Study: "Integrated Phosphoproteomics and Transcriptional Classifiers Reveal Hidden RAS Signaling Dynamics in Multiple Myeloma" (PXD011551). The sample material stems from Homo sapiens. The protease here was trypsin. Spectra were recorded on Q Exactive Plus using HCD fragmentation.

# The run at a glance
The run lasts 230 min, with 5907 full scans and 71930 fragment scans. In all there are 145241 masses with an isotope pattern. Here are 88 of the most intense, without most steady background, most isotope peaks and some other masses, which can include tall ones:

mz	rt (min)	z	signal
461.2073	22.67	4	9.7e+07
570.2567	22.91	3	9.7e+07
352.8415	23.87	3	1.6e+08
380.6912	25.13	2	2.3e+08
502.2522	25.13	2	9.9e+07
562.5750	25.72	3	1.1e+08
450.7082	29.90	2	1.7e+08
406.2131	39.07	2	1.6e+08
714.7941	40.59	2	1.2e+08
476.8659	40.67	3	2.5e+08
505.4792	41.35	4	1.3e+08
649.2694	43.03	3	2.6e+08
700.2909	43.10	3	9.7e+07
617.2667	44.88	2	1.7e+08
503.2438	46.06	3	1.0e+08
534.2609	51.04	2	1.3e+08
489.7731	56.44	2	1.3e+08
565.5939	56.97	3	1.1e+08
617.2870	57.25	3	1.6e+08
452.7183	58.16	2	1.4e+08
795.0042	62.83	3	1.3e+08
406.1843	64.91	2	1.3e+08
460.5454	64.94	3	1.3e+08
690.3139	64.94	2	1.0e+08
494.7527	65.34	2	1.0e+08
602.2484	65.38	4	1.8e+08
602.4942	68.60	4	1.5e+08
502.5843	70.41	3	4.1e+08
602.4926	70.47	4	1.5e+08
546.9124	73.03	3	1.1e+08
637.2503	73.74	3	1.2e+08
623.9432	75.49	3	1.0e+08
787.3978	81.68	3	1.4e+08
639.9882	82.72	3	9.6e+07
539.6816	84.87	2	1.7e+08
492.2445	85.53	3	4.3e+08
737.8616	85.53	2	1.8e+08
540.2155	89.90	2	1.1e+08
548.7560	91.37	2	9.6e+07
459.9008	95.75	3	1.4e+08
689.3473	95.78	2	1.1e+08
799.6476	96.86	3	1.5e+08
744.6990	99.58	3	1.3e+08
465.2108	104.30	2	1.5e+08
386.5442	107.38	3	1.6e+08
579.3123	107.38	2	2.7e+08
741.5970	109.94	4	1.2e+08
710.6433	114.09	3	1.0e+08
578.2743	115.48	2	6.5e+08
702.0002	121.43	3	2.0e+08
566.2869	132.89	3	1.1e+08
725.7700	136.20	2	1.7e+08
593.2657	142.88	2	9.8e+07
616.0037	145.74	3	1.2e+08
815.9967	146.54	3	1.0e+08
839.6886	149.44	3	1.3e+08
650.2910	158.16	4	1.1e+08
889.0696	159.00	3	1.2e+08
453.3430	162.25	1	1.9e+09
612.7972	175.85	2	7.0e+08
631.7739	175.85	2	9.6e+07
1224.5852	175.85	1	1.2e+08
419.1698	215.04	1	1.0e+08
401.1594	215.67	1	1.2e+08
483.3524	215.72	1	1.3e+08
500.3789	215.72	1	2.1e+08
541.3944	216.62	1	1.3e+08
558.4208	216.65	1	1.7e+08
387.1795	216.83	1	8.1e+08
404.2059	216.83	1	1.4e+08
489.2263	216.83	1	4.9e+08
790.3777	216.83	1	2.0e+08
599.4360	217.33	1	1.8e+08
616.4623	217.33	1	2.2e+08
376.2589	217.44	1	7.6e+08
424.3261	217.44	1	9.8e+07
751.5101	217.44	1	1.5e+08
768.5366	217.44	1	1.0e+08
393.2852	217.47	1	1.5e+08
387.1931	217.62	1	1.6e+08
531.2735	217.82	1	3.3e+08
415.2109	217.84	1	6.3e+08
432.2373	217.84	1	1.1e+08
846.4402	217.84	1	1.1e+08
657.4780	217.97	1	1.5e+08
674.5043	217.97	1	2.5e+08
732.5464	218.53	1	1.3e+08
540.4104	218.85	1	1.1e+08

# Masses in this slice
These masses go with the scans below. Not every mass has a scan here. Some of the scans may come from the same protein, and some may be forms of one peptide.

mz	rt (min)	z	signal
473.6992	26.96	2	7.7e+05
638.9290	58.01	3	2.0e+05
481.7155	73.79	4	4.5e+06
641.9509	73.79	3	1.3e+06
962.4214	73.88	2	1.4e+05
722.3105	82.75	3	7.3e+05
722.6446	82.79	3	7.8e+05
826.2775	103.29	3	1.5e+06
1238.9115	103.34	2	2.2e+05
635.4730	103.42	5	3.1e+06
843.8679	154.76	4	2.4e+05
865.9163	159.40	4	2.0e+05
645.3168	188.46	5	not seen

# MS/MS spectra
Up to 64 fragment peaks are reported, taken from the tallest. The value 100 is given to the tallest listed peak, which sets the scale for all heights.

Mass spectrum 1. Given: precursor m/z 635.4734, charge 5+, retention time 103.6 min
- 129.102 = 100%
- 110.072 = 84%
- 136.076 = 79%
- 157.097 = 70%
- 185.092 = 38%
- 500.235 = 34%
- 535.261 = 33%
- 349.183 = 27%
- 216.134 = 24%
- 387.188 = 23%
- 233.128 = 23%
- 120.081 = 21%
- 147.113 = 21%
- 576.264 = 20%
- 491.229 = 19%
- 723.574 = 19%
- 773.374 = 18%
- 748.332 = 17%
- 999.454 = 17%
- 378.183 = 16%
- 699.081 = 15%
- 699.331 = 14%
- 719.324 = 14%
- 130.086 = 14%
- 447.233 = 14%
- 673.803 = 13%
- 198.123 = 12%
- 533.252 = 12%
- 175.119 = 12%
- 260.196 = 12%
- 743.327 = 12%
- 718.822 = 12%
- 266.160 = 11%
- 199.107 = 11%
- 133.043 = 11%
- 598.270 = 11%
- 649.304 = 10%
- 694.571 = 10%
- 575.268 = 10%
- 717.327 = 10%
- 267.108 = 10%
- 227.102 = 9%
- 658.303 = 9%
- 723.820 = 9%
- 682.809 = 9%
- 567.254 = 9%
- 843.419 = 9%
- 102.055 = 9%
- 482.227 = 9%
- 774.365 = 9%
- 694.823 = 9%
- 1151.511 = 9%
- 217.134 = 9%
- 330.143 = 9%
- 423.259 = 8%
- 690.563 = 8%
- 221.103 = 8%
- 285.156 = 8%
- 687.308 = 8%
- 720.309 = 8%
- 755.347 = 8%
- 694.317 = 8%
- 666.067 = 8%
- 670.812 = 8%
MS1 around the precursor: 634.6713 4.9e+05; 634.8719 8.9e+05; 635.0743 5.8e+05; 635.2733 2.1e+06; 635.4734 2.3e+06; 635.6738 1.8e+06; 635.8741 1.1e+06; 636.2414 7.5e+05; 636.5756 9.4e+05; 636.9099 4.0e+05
Putative peptide: SPYGSRS[+79.9663]PFEHS[+79.9663]VEHKSTPEHTWSSR via the M+1 peak, probability 0.25 or SPYGSRS[+79.9663]PFEHSVEHKS[+79.9663]TPEHTWSSR via the M+1 peak, probability 0.20 or SPYGSRS[+79.9663]PFEHSVEHKST[+79.9663]PEHTWSSR via the M+1 peak, probability 0.15 or SPYGSRSPFEHSVEHKS[+79.9663]T[+79.9663]PEHTWSSR via the M+1 peak, probability 0.05 or something unlisted, probability 0.35
Positional isomers that this scan does not fully resolve.
Source protein: Chromodomain-helicase-DNA-binding protein 1 (CHD1, O14646), if the peptide is right
Explained peaks for the leading candidate: 102.06 [immonium E], 110.07 [immonium H], 120.08 [immonium F], 136.08 [immonium Y], 157.10 [a2], 175.12 [y1], 185.09 [b2], 198.12 [int(KS-18)], 199.11 [int(TP)], 216.13 [int(KS)], 227.10 [int(PE)], 266.16 [int(HK)], 267.11 [int(EH)], 330.14 [b3-18], 349.18 [y3], 378.18 [y6-18^2+], 387.19 [y6^2+], 491.23 [y8-18^2+], 500.24 [y8^2+], 535.26 [y4], 717.33 [b7-98], 773.37 [y6], 999.45 [y8]

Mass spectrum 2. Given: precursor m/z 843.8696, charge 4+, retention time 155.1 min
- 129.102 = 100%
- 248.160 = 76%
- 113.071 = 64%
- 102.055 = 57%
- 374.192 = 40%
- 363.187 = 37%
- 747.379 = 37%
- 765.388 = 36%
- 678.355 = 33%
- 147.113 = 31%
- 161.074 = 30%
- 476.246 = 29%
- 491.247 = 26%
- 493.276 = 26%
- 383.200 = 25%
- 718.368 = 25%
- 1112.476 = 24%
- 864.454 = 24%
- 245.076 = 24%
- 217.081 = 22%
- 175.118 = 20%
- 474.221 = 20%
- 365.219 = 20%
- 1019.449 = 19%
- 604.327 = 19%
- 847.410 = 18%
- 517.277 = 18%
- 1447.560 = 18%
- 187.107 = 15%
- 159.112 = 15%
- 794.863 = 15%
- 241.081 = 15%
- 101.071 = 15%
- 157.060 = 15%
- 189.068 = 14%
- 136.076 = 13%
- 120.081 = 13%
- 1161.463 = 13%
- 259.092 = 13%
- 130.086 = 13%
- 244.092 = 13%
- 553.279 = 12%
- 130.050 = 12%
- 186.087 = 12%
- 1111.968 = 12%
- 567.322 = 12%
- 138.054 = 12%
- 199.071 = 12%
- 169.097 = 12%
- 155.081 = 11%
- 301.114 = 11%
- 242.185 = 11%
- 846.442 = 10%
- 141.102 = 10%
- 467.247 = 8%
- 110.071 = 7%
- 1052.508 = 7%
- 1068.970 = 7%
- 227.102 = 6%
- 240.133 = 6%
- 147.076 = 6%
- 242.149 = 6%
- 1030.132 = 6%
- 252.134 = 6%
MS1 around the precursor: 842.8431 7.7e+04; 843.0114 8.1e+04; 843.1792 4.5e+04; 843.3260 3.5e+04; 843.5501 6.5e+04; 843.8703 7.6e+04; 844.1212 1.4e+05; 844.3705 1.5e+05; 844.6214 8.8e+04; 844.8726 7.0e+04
Putative peptide: GMPPGLQGQSVSSGSSEIKS[+79.9663]DDEGDENLQDTK, probability 0.30 or GMPPGLQGQSVSSGS[+79.9663]SEIKSDDEGDENLQDTK, probability 0.15 or GMPPGLQGQSVSS[+79.9663]GSSEIKSDDEGDENLQDTK, probability 0.15 or GMPPGLQGQSVSSGSS[+79.9663]EIKSDDEGDENLQDTK, probability 0.15 or something unlisted, probability 0.25
Positional isomers that this scan does not fully resolve.
Source protein: Isoform SEF2-1A of Transcription factor 4 (TCF4, P15884-2) (or a close relative), if the peptide is right
Explained peaks for the leading candidate: 101.07 [immonium Q], 102.06 [immonium E], 129.10 [y1-18], 130.09 [y1-17], 147.11 [y1], 161.07 [a2], 189.07 [b2], 248.16 [y2], 252.13 [int(PPG)], 363.19 [y3], 365.22 [int(PPGL)], 474.22 [y4-17], 491.25 [y4], 493.28 [int(PPGLQ)], 553.28 [b6], 604.33 [y5], 718.37 [y6], 847.41 [y7], 1019.45 [y9], 1052.51 [b11], 1111.97 [y21-98^2+], 1112.48 [y21-98^2+ M+1], 1447.56 [y13-98]

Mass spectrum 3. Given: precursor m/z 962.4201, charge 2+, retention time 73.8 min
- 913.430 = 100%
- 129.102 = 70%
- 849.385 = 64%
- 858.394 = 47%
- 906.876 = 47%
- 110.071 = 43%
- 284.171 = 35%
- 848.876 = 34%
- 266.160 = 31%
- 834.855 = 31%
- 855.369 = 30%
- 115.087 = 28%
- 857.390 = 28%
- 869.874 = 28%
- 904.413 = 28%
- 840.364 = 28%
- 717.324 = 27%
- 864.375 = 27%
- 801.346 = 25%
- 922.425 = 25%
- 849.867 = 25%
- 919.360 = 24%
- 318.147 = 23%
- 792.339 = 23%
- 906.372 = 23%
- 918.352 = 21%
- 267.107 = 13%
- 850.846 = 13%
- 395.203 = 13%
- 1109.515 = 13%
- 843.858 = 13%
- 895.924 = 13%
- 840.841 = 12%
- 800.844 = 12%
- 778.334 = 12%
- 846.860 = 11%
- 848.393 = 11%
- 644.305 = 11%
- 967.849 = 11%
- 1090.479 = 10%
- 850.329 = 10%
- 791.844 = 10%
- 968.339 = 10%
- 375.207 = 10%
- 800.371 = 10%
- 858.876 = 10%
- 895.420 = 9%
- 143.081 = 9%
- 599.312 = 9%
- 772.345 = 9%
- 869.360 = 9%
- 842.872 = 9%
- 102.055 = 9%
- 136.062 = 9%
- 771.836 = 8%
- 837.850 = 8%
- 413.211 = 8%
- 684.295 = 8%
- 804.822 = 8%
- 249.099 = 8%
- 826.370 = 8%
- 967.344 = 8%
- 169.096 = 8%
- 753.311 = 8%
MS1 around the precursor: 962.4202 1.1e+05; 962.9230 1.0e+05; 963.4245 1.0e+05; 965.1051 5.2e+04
Putative peptide: S[+79.9663]PYGSRSPFEHSVEHK, probability 0.70 or SPYGSRS[+79.9663]PFEHSVEHK, probability 0.15 or something unlisted, probability 0.15
Positional isomers that this scan does not fully resolve.
Source protein: Chromodomain-helicase-DNA-binding protein 1 (CHD1, O14646)
Explained peaks for the leading candidate: 102.06 [immonium E], 110.07 [immonium H], 129.10 [y1-18], 266.16 [y2-18], 284.17 [y2], 318.15 [int(PYG)], 395.20 [y3-18], 413.21 [y3], 599.31 [y5], 717.32 [b7-98], 848.39 [y7-17], 913.43 [p-98^2+], 1090.48 [b10-98], 1109.52 [y9]

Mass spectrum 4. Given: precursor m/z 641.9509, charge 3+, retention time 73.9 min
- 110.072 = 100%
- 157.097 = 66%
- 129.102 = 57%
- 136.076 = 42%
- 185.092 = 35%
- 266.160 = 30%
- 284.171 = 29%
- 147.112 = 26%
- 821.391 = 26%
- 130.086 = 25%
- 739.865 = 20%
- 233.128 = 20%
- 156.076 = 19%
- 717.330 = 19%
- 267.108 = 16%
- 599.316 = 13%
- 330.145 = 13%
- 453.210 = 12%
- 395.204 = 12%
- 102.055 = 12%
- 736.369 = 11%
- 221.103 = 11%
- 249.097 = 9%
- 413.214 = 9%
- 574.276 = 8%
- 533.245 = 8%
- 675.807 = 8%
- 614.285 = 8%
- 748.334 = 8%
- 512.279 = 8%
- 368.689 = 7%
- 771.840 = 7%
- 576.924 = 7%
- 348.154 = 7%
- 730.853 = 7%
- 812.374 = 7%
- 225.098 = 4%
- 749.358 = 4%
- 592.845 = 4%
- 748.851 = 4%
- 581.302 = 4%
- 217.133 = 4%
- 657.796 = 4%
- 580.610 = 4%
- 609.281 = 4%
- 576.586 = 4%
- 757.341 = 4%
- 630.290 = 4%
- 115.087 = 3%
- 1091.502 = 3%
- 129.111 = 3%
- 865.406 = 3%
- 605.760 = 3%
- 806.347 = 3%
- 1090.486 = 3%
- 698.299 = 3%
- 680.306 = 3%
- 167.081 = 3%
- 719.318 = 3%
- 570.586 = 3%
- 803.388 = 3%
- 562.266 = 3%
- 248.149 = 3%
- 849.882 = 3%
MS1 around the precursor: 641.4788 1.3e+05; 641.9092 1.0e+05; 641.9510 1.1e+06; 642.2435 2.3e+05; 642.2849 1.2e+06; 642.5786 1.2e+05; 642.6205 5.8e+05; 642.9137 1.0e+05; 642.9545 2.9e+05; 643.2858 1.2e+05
Putative peptide: SPYGSRS[+79.9663]PFEHSVEHK, probability 0.85 or SPYGS[+79.9663]RSPFEHSVEHK, probability 0.15
Positional isomers that this scan does not fully resolve.
Source protein: Chromodomain-helicase-DNA-binding protein 1 (CHD1, O14646)
Explained peaks for the leading candidate: 102.06 [immonium E], 110.07 [immonium H], 129.10 [y1-18], 130.09 [y1-17], 136.08 [immonium Y], 147.11 [y1], 157.10 [a2], 167.08 [b2-18], 185.09 [b2], 225.10 [int(HS)], 249.10 [int(EH-18)], 266.16 [y2-18], 267.11 [int(EH)], 284.17 [y2], 330.15 [b3-18], 348.15 [b3], 368.69 [y6^2+], 395.20 [y3-18], 413.21 [y3], 453.21 [int(EHSV)], 512.28 [y4], 581.30 [y5-18], 599.32 [y5], 609.28 [p-98^3+], 614.29 [b11-98^2+], 630.29 [b6-18], 657.80 [b12-98^2+], 717.33 [b7-98], 736.37 [y6], 739.87 [y13-98^2+], 771.84 [b14-98^2+], 821.39 [y14-98^2+], 865.41 [y7], 1090.49 [b10-98]

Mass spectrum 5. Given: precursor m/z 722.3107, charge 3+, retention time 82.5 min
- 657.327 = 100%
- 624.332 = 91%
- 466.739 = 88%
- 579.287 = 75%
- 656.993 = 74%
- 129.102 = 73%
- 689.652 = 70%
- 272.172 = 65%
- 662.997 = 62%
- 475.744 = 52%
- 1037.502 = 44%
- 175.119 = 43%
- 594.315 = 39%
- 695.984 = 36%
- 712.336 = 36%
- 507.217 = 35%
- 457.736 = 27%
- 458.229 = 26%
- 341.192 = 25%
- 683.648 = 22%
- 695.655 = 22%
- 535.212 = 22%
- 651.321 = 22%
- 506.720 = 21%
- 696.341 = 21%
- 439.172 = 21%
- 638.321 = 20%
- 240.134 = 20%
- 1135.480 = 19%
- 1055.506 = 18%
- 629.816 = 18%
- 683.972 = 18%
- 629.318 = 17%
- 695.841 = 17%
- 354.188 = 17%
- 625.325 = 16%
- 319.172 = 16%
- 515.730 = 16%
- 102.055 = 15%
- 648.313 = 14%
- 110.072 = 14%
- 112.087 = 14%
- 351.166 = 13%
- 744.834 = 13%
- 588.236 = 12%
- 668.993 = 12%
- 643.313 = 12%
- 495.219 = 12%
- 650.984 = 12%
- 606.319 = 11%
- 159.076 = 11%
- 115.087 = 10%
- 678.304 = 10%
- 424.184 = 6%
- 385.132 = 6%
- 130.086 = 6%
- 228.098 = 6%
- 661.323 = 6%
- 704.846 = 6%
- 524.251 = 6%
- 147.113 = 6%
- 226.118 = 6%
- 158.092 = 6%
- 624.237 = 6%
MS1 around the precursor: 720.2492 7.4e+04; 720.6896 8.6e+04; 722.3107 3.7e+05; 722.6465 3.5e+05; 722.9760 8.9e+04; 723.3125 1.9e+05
Putative peptide: ASSSGPRS[+79.9663]PLDQRS[+79.9663]PYGSR, probability 0.98
Source protein: Chromodomain-helicase-DNA-binding protein 1 (CHD1, O14646)
Explained peaks: 112.09 [immonium R-17], 158.09 [y1-17], 159.08 [b2], 175.12 [y1], 228.10 [b3-18], 319.17 [y3], 466.74 [y8-98^2+], 506.72 [y8-18^2+], 507.22 [y8-17^2+], 515.73 [y8^2+], 524.25 [y9-98^2+], 579.29 [y5], 629.32 [y11-98^2+], 629.82 [y11-98^2+ M+1], 643.31 [b7], 648.31 [y6-98], 661.32 [b13-98^2+], 678.30 [y11^2+], 689.65 [p-98^3+], 712.34 [b8-98], 744.83 [b14-98^2+], 1037.50 [b11-98], 1135.48 [b11]

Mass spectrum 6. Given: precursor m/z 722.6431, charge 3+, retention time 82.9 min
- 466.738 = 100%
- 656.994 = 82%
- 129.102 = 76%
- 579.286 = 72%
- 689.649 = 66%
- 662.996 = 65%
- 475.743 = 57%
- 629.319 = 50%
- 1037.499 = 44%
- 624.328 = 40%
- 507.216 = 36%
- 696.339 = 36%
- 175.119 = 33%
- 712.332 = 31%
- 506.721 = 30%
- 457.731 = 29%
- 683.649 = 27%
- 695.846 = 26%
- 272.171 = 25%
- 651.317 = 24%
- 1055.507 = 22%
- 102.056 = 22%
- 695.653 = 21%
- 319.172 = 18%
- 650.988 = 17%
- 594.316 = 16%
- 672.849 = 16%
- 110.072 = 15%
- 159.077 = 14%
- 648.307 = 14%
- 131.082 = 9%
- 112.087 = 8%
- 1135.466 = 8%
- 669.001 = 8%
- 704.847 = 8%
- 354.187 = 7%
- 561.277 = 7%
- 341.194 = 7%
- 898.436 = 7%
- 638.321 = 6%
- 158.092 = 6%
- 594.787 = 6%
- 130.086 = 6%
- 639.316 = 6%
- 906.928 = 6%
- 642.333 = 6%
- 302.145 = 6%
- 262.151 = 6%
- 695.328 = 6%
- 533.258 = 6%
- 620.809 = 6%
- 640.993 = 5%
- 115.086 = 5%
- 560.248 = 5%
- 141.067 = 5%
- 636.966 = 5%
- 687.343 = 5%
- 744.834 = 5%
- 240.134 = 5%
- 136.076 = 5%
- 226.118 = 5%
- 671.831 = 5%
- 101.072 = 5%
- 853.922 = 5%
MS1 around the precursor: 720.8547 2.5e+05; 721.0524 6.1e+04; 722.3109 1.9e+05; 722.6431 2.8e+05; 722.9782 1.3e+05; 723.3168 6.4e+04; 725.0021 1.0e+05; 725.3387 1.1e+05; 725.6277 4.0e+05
Putative peptide: ASSSGPRS[+79.9663]PLDQRS[+79.9663]PYGSR via the M+1 peak, probability 0.35 or ASS[+79.9663]SGPRSPLDQRS[+79.9663]PYGSR via the M+1 peak, probability 0.30 or ASSS[+79.9663]GPRSPLDQRS[+79.9663]PYGSR via the M+1 peak, probability 0.20 or something unlisted, probability 0.15
Positional isomers that this scan does not fully resolve.
Source protein: Chromodomain-helicase-DNA-binding protein 1 (CHD1, O14646)
Explained peaks for the leading candidate: 101.07 [immonium Q], 112.09 [immonium R-17], 131.08 [a2], 136.08 [immonium Y], 141.07 [b2-18], 158.09 [y1-17], 159.08 [b2], 175.12 [y1], 262.15 [y2], 302.15 [y3-17], 319.17 [y3], 466.74 [y8-98^2+], 506.72 [y8-18^2+], 507.22 [y8-17^2+], 561.28 [y5-18], 579.29 [y5], 629.32 [y11-98^2+], 648.31 [y6-98], 689.65 [p-98^3+], 712.33 [b8-98], 744.83 [b14-98^2+], 1037.50 [b11-98], 1135.47 [b11]

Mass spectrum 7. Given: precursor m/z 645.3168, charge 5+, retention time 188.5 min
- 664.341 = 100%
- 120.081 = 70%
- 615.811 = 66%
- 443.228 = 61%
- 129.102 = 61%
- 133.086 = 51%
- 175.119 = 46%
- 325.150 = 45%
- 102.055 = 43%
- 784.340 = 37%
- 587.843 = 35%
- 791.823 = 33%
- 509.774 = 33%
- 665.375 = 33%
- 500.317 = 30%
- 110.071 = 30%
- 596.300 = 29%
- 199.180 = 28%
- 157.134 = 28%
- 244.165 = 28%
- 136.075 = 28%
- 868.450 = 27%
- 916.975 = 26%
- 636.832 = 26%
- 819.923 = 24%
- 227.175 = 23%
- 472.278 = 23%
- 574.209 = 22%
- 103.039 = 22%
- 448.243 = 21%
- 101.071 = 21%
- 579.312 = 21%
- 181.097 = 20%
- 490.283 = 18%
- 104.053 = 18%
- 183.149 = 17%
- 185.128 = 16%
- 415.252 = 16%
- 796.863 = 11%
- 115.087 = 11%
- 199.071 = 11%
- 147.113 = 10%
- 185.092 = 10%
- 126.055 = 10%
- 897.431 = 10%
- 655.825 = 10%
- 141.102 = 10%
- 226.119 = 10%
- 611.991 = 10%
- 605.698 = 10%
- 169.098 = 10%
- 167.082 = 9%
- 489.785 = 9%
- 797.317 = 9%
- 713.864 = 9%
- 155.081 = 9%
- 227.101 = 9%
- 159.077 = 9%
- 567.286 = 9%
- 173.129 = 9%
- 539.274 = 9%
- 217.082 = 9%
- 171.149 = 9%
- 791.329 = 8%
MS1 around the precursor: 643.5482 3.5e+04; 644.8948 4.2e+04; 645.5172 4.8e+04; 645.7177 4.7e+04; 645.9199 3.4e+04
Putative peptide: AGSNEDPILAPSGT[+79.9663]PPPTIPPDETFGGRVPR, probability 0.60 or AGSNEDPILAPS[+79.9663]GTPPPTIPPDETFGGRVPR, probability 0.30
Positional isomers that this scan does not fully resolve.
Source protein: Proline-, glutamic acid- and leucine-rich protein 1 (PELP1, Q8IZL8)
Explained peaks for the leading candidate: 101.07 [a2], 102.06 [immonium E], 120.08 [immonium F], 175.12 [y1], 443.23 [y12^3+], 509.77 [y9^2+], 567.29 [y10^2+], 574.21 [b6], 579.31 [y16^3+], 615.81 [y11^2+], 655.83 [y12-17^2+], 664.34 [y12^2+], 784.34 [b8], 819.92 [y15^2+], 868.45 [y16^2+], 897.43 [b9], 916.98 [y17^2+]

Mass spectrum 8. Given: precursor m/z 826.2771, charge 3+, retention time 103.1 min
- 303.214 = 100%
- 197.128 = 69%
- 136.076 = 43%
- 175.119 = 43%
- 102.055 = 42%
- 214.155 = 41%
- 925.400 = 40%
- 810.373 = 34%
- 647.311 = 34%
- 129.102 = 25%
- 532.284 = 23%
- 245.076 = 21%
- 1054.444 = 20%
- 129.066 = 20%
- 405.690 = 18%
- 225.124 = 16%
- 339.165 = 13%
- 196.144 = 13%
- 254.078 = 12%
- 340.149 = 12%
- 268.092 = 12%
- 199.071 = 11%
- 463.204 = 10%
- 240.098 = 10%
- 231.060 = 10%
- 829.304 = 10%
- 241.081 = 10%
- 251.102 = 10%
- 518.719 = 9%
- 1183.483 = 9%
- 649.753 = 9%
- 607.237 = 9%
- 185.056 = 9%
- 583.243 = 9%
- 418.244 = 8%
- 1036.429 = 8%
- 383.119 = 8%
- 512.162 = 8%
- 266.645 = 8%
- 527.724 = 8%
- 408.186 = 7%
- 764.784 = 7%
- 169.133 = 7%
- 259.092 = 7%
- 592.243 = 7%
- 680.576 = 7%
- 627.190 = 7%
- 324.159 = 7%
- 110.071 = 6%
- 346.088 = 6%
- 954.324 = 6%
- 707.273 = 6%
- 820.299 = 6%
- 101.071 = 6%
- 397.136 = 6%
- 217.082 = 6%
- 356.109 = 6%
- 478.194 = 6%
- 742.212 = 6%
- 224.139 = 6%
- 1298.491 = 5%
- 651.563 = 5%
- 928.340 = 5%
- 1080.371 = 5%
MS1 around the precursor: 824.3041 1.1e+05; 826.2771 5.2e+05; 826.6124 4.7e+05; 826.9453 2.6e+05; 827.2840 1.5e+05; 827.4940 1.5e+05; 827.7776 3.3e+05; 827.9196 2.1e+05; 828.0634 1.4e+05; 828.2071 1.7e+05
Putative peptide: QIDS[+79.9663]S[+79.9663]EEDDDEEDYDNDKR, probability 0.99
Source protein: Chromodomain-helicase-DNA-binding protein 1 (CHD1, O14646)
Explained peaks: 101.07 [a1], 102.06 [immonium E], 136.08 [immonium Y], 175.12 [y1], 214.16 [a2], 217.08 [int(ED-28)], 224.14 [b2-18], 225.12 [b2-17], 231.06 [int(DD)], 241.08 [int(EE-18)], 245.08 [int(ED)], 259.09 [int(EE)], 266.65 [y4^2+], 303.21 [y2], 324.16 [y5^2+], 339.17 [b3-18], 340.15 [b3-17], 346.09 [int(DDD)], 405.69 [y6^2+], 418.24 [y3], 463.20 [y7^2+], 518.72 [y8-18^2+], 527.72 [y8^2+], 532.28 [y4], 583.24 [y9-18^2+], 592.24 [y9^2+], 647.31 [y5], 649.75 [y10^2+], 707.27 [y11^2+], 764.78 [y12^2+], 810.37 [y6], 820.30 [y13-18^2+], 829.30 [y13^2+], 925.40 [y7], 928.34 [y15-98^2+], 1036.43 [y8-18], 1054.44 [y8], 1183.48 [y9]

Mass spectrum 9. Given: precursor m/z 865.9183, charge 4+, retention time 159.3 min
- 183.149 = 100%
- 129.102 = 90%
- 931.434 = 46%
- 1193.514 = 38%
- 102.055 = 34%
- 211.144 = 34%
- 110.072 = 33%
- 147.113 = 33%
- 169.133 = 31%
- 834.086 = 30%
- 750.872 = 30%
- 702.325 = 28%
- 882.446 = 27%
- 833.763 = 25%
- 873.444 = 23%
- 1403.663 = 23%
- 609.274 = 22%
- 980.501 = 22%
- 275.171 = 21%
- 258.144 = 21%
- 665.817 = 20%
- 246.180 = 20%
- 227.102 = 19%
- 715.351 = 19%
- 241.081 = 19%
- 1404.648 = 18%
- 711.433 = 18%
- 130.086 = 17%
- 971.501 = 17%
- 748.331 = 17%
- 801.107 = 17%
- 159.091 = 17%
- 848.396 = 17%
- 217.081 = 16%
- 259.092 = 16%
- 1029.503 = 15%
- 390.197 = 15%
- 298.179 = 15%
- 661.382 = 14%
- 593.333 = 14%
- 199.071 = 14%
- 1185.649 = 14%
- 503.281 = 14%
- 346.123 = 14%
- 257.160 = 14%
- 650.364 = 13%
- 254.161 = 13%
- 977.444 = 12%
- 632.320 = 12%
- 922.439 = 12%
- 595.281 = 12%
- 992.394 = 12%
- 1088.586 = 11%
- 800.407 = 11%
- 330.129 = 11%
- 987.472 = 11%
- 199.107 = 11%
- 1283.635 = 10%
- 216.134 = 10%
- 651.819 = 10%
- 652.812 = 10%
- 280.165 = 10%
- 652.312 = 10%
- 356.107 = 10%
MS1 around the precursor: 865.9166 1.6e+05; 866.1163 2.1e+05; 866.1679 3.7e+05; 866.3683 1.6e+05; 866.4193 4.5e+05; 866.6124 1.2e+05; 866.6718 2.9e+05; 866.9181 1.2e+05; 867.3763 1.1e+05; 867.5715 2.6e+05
Putative peptide: SKKSS[+79.9663]VSDAPVHITASGEPVPISEESEELDQK, probability 0.30 or SKKS[+79.9663]SVSDAPVHITASGEPVPISEESEELDQK, probability 0.30 or SKKSSVS[+79.9663]DAPVHITASGEPVPISEESEELDQK, probability 0.20 or something unlisted, probability 0.20
Positional isomers that this scan does not fully resolve.
Source protein: Chromodomain-helicase-DNA-binding protein 1 (CHD1, O14646), if the peptide is right
Explained peaks for the leading candidate: 102.06 [immonium E], 110.07 [immonium H], 129.10 [y1-18], 130.09 [y1-17], 147.11 [y1], 199.11 [b2-17], 216.13 [b2], 257.16 [y2-18], 258.14 [y2-17], 275.17 [y2], 346.12 [int(SEE)], 390.20 [y3], 503.28 [y4], 632.32 [y5], 652.31 [b12^2+], 652.81 [b12^2+ M+1], 702.33 [y12^2+], 848.40 [y7], 882.45 [b18-98^2+], 922.44 [b18-18^2+], 931.43 [b18^2+], 977.44 [y8], 980.50 [b20-98^2+], 1029.50 [b20^2+], 1193.51 [y10], 1403.66 [y12]

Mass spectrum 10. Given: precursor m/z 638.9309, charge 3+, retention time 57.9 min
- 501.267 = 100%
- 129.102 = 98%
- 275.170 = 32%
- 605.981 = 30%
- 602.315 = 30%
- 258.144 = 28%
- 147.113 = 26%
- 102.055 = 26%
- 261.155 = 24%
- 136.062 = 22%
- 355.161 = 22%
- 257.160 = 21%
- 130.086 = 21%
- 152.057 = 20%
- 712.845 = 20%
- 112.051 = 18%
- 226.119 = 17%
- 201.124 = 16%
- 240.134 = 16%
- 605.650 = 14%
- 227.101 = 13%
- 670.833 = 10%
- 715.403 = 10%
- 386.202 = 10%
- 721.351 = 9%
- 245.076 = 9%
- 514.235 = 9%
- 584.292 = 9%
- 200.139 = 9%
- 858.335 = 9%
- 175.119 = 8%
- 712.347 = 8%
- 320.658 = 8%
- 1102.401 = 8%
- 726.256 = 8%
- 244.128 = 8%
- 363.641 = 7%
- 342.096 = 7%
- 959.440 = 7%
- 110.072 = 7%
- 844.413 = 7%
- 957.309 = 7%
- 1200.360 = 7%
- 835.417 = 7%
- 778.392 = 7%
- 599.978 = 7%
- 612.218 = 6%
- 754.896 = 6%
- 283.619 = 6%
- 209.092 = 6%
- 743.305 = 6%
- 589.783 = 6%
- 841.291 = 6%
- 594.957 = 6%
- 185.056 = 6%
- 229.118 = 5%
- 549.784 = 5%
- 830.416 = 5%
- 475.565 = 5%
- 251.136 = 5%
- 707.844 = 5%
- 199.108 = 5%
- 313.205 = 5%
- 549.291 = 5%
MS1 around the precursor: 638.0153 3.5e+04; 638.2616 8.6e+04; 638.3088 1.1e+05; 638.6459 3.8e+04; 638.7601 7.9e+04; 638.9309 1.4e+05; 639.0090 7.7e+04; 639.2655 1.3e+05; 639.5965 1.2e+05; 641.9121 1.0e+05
Putative peptide: SRS[+79.9663]SNNDDEDLTPEQK, probability 0.45 or SRSS[+79.9663]NNDDEDLTPEQK, probability 0.35 or S[+79.9663]RSSNNDDEDLTPEQK, probability 0.20
Positional isomers that this scan does not fully resolve.
Source protein: Isoform SEF2-1A of Transcription factor 4 (TCF4, P15884-2) (or a close relative)
Explained peaks for the leading candidate: 102.06 [immonium E], 129.10 [y1-18], 130.09 [y1-17], 147.11 [y1], 251.14 [y4^2+], 257.16 [y2-18], 258.14 [y2-17], 275.17 [y2], 355.16 [int(PEQ)], 386.20 [y3-18], 501.27 [y4], 514.24 [b5-98], 584.29 [y5-18], 602.32 [y5], 612.22 [b5], 715.40 [y6], 726.26 [b6], 743.31 [b7-98], 830.42 [y7], 841.29 [b7], 858.34 [b8-98], 1102.40 [b10-98], 1200.36 [b10]

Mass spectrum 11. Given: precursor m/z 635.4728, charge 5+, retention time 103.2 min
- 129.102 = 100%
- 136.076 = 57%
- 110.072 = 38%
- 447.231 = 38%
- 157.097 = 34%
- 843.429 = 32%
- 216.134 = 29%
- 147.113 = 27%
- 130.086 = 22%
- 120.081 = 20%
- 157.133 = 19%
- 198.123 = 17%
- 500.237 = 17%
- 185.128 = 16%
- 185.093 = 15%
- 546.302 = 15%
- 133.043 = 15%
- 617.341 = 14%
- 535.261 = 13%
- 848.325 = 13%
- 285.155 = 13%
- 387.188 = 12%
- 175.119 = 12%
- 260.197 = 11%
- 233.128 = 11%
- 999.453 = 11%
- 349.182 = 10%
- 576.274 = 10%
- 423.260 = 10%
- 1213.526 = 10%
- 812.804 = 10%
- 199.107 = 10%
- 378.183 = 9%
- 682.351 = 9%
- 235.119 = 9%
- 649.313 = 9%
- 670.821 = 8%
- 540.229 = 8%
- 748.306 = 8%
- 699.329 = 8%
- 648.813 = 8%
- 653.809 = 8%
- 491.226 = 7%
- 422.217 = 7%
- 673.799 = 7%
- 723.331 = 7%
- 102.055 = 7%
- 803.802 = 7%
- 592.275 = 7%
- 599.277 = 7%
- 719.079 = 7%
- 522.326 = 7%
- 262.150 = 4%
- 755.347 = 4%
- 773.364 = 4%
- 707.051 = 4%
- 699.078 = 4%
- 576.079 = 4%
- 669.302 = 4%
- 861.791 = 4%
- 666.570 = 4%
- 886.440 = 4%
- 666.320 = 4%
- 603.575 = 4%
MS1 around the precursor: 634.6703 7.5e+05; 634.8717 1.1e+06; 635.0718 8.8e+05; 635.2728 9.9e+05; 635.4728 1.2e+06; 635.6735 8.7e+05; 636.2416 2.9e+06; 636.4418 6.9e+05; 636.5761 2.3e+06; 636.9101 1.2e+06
Putative peptide: SPYGSRS[+79.9663]PFEHSVEHKS[+79.9663]TPEHTWSSR via the M+1 peak, probability 0.25 or SPYGSRS[+79.9663]PFEHSVEHKST[+79.9663]PEHTWSSR via the M+1 peak, probability 0.15 or SPYGSRSPFEHS[+79.9663]VEHKS[+79.9663]TPEHTWSSR via the M+1 peak, probability 0.10 or SPYGS[+79.9663]RSPFEHSVEHKS[+79.9663]TPEHTWSSR via the M+1 peak, probability 0.05 or something unlisted, probability 0.45
Positional isomers that this scan does not fully resolve.
Source protein: Chromodomain-helicase-DNA-binding protein 1 (CHD1, O14646), if the peptide is right
Explained peaks for the leading candidate: 102.06 [immonium E], 110.07 [immonium H], 120.08 [immonium F], 136.08 [immonium Y], 157.10 [a2], 175.12 [y1], 185.09 [b2], 262.15 [y2], 349.18 [y3], 378.18 [y6-18^2+], 387.19 [y6^2+], 491.23 [y8-18^2+], 500.24 [y8^2+], 535.26 [y4], 649.31 [y11-98^2+], 755.35 [y6-18], 773.36 [y6], 999.45 [y8]

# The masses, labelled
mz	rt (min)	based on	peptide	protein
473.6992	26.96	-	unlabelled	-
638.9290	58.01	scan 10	SRS[+79.9663]SNNDDEDLTPEQK (site uncertain)	TCF4 (or a close relative)
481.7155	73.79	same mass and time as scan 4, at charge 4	SPYGSRS[+79.9663]PFEHSVEHK (site uncertain)	CHD1
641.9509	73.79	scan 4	SPYGSRS[+79.9663]PFEHSVEHK (site uncertain)	CHD1
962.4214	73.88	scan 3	S[+79.9663]PYGSRSPFEHSVEHK (site uncertain)	CHD1
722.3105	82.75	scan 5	ASSSGPRS[+79.9663]PLDQRS[+79.9663]PYGSR	CHD1
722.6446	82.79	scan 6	ASSSGPRS[+79.9663]PLDQRS[+79.9663]PYGSR via the M+1 peak (site uncertain)	CHD1
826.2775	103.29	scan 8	QIDS[+79.9663]S[+79.9663]EEDDDEEDYDNDKR	CHD1
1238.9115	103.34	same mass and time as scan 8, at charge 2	QIDS[+79.9663]S[+79.9663]EEDDDEEDYDNDKR	CHD1
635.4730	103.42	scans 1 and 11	SPYGSRS[+79.9663]PFEHSVEHKS[+79.9663]TPEHTWSSR via the M+1 peak (only a guess)	CHD1, if the peptide is right
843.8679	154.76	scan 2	GMPPGLQGQSVSSGSSEIKS[+79.9663]DDEGDENLQDTK (only a guess)	TCF4 (or a close relative), if the peptide is right
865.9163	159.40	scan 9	SKKSS[+79.9663]VSDAPVHITASGEPVPISEESEELDQK (only a guess)	CHD1, if the peptide is right
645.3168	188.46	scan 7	AGSNEDPILAPSGT[+79.9663]PPPTIPPDETFGGRVPR (site uncertain)	PELP1

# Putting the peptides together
- Scans 3, 4, 5, 6 and 8: 3 peptides of Chromodomain-helicase-DNA-binding protein 1 (CHD1, O14646). These scans cover residues 212-230 and 1670-1698 of its 1710 residues. Scans 1, 9 and 11 may belong here too.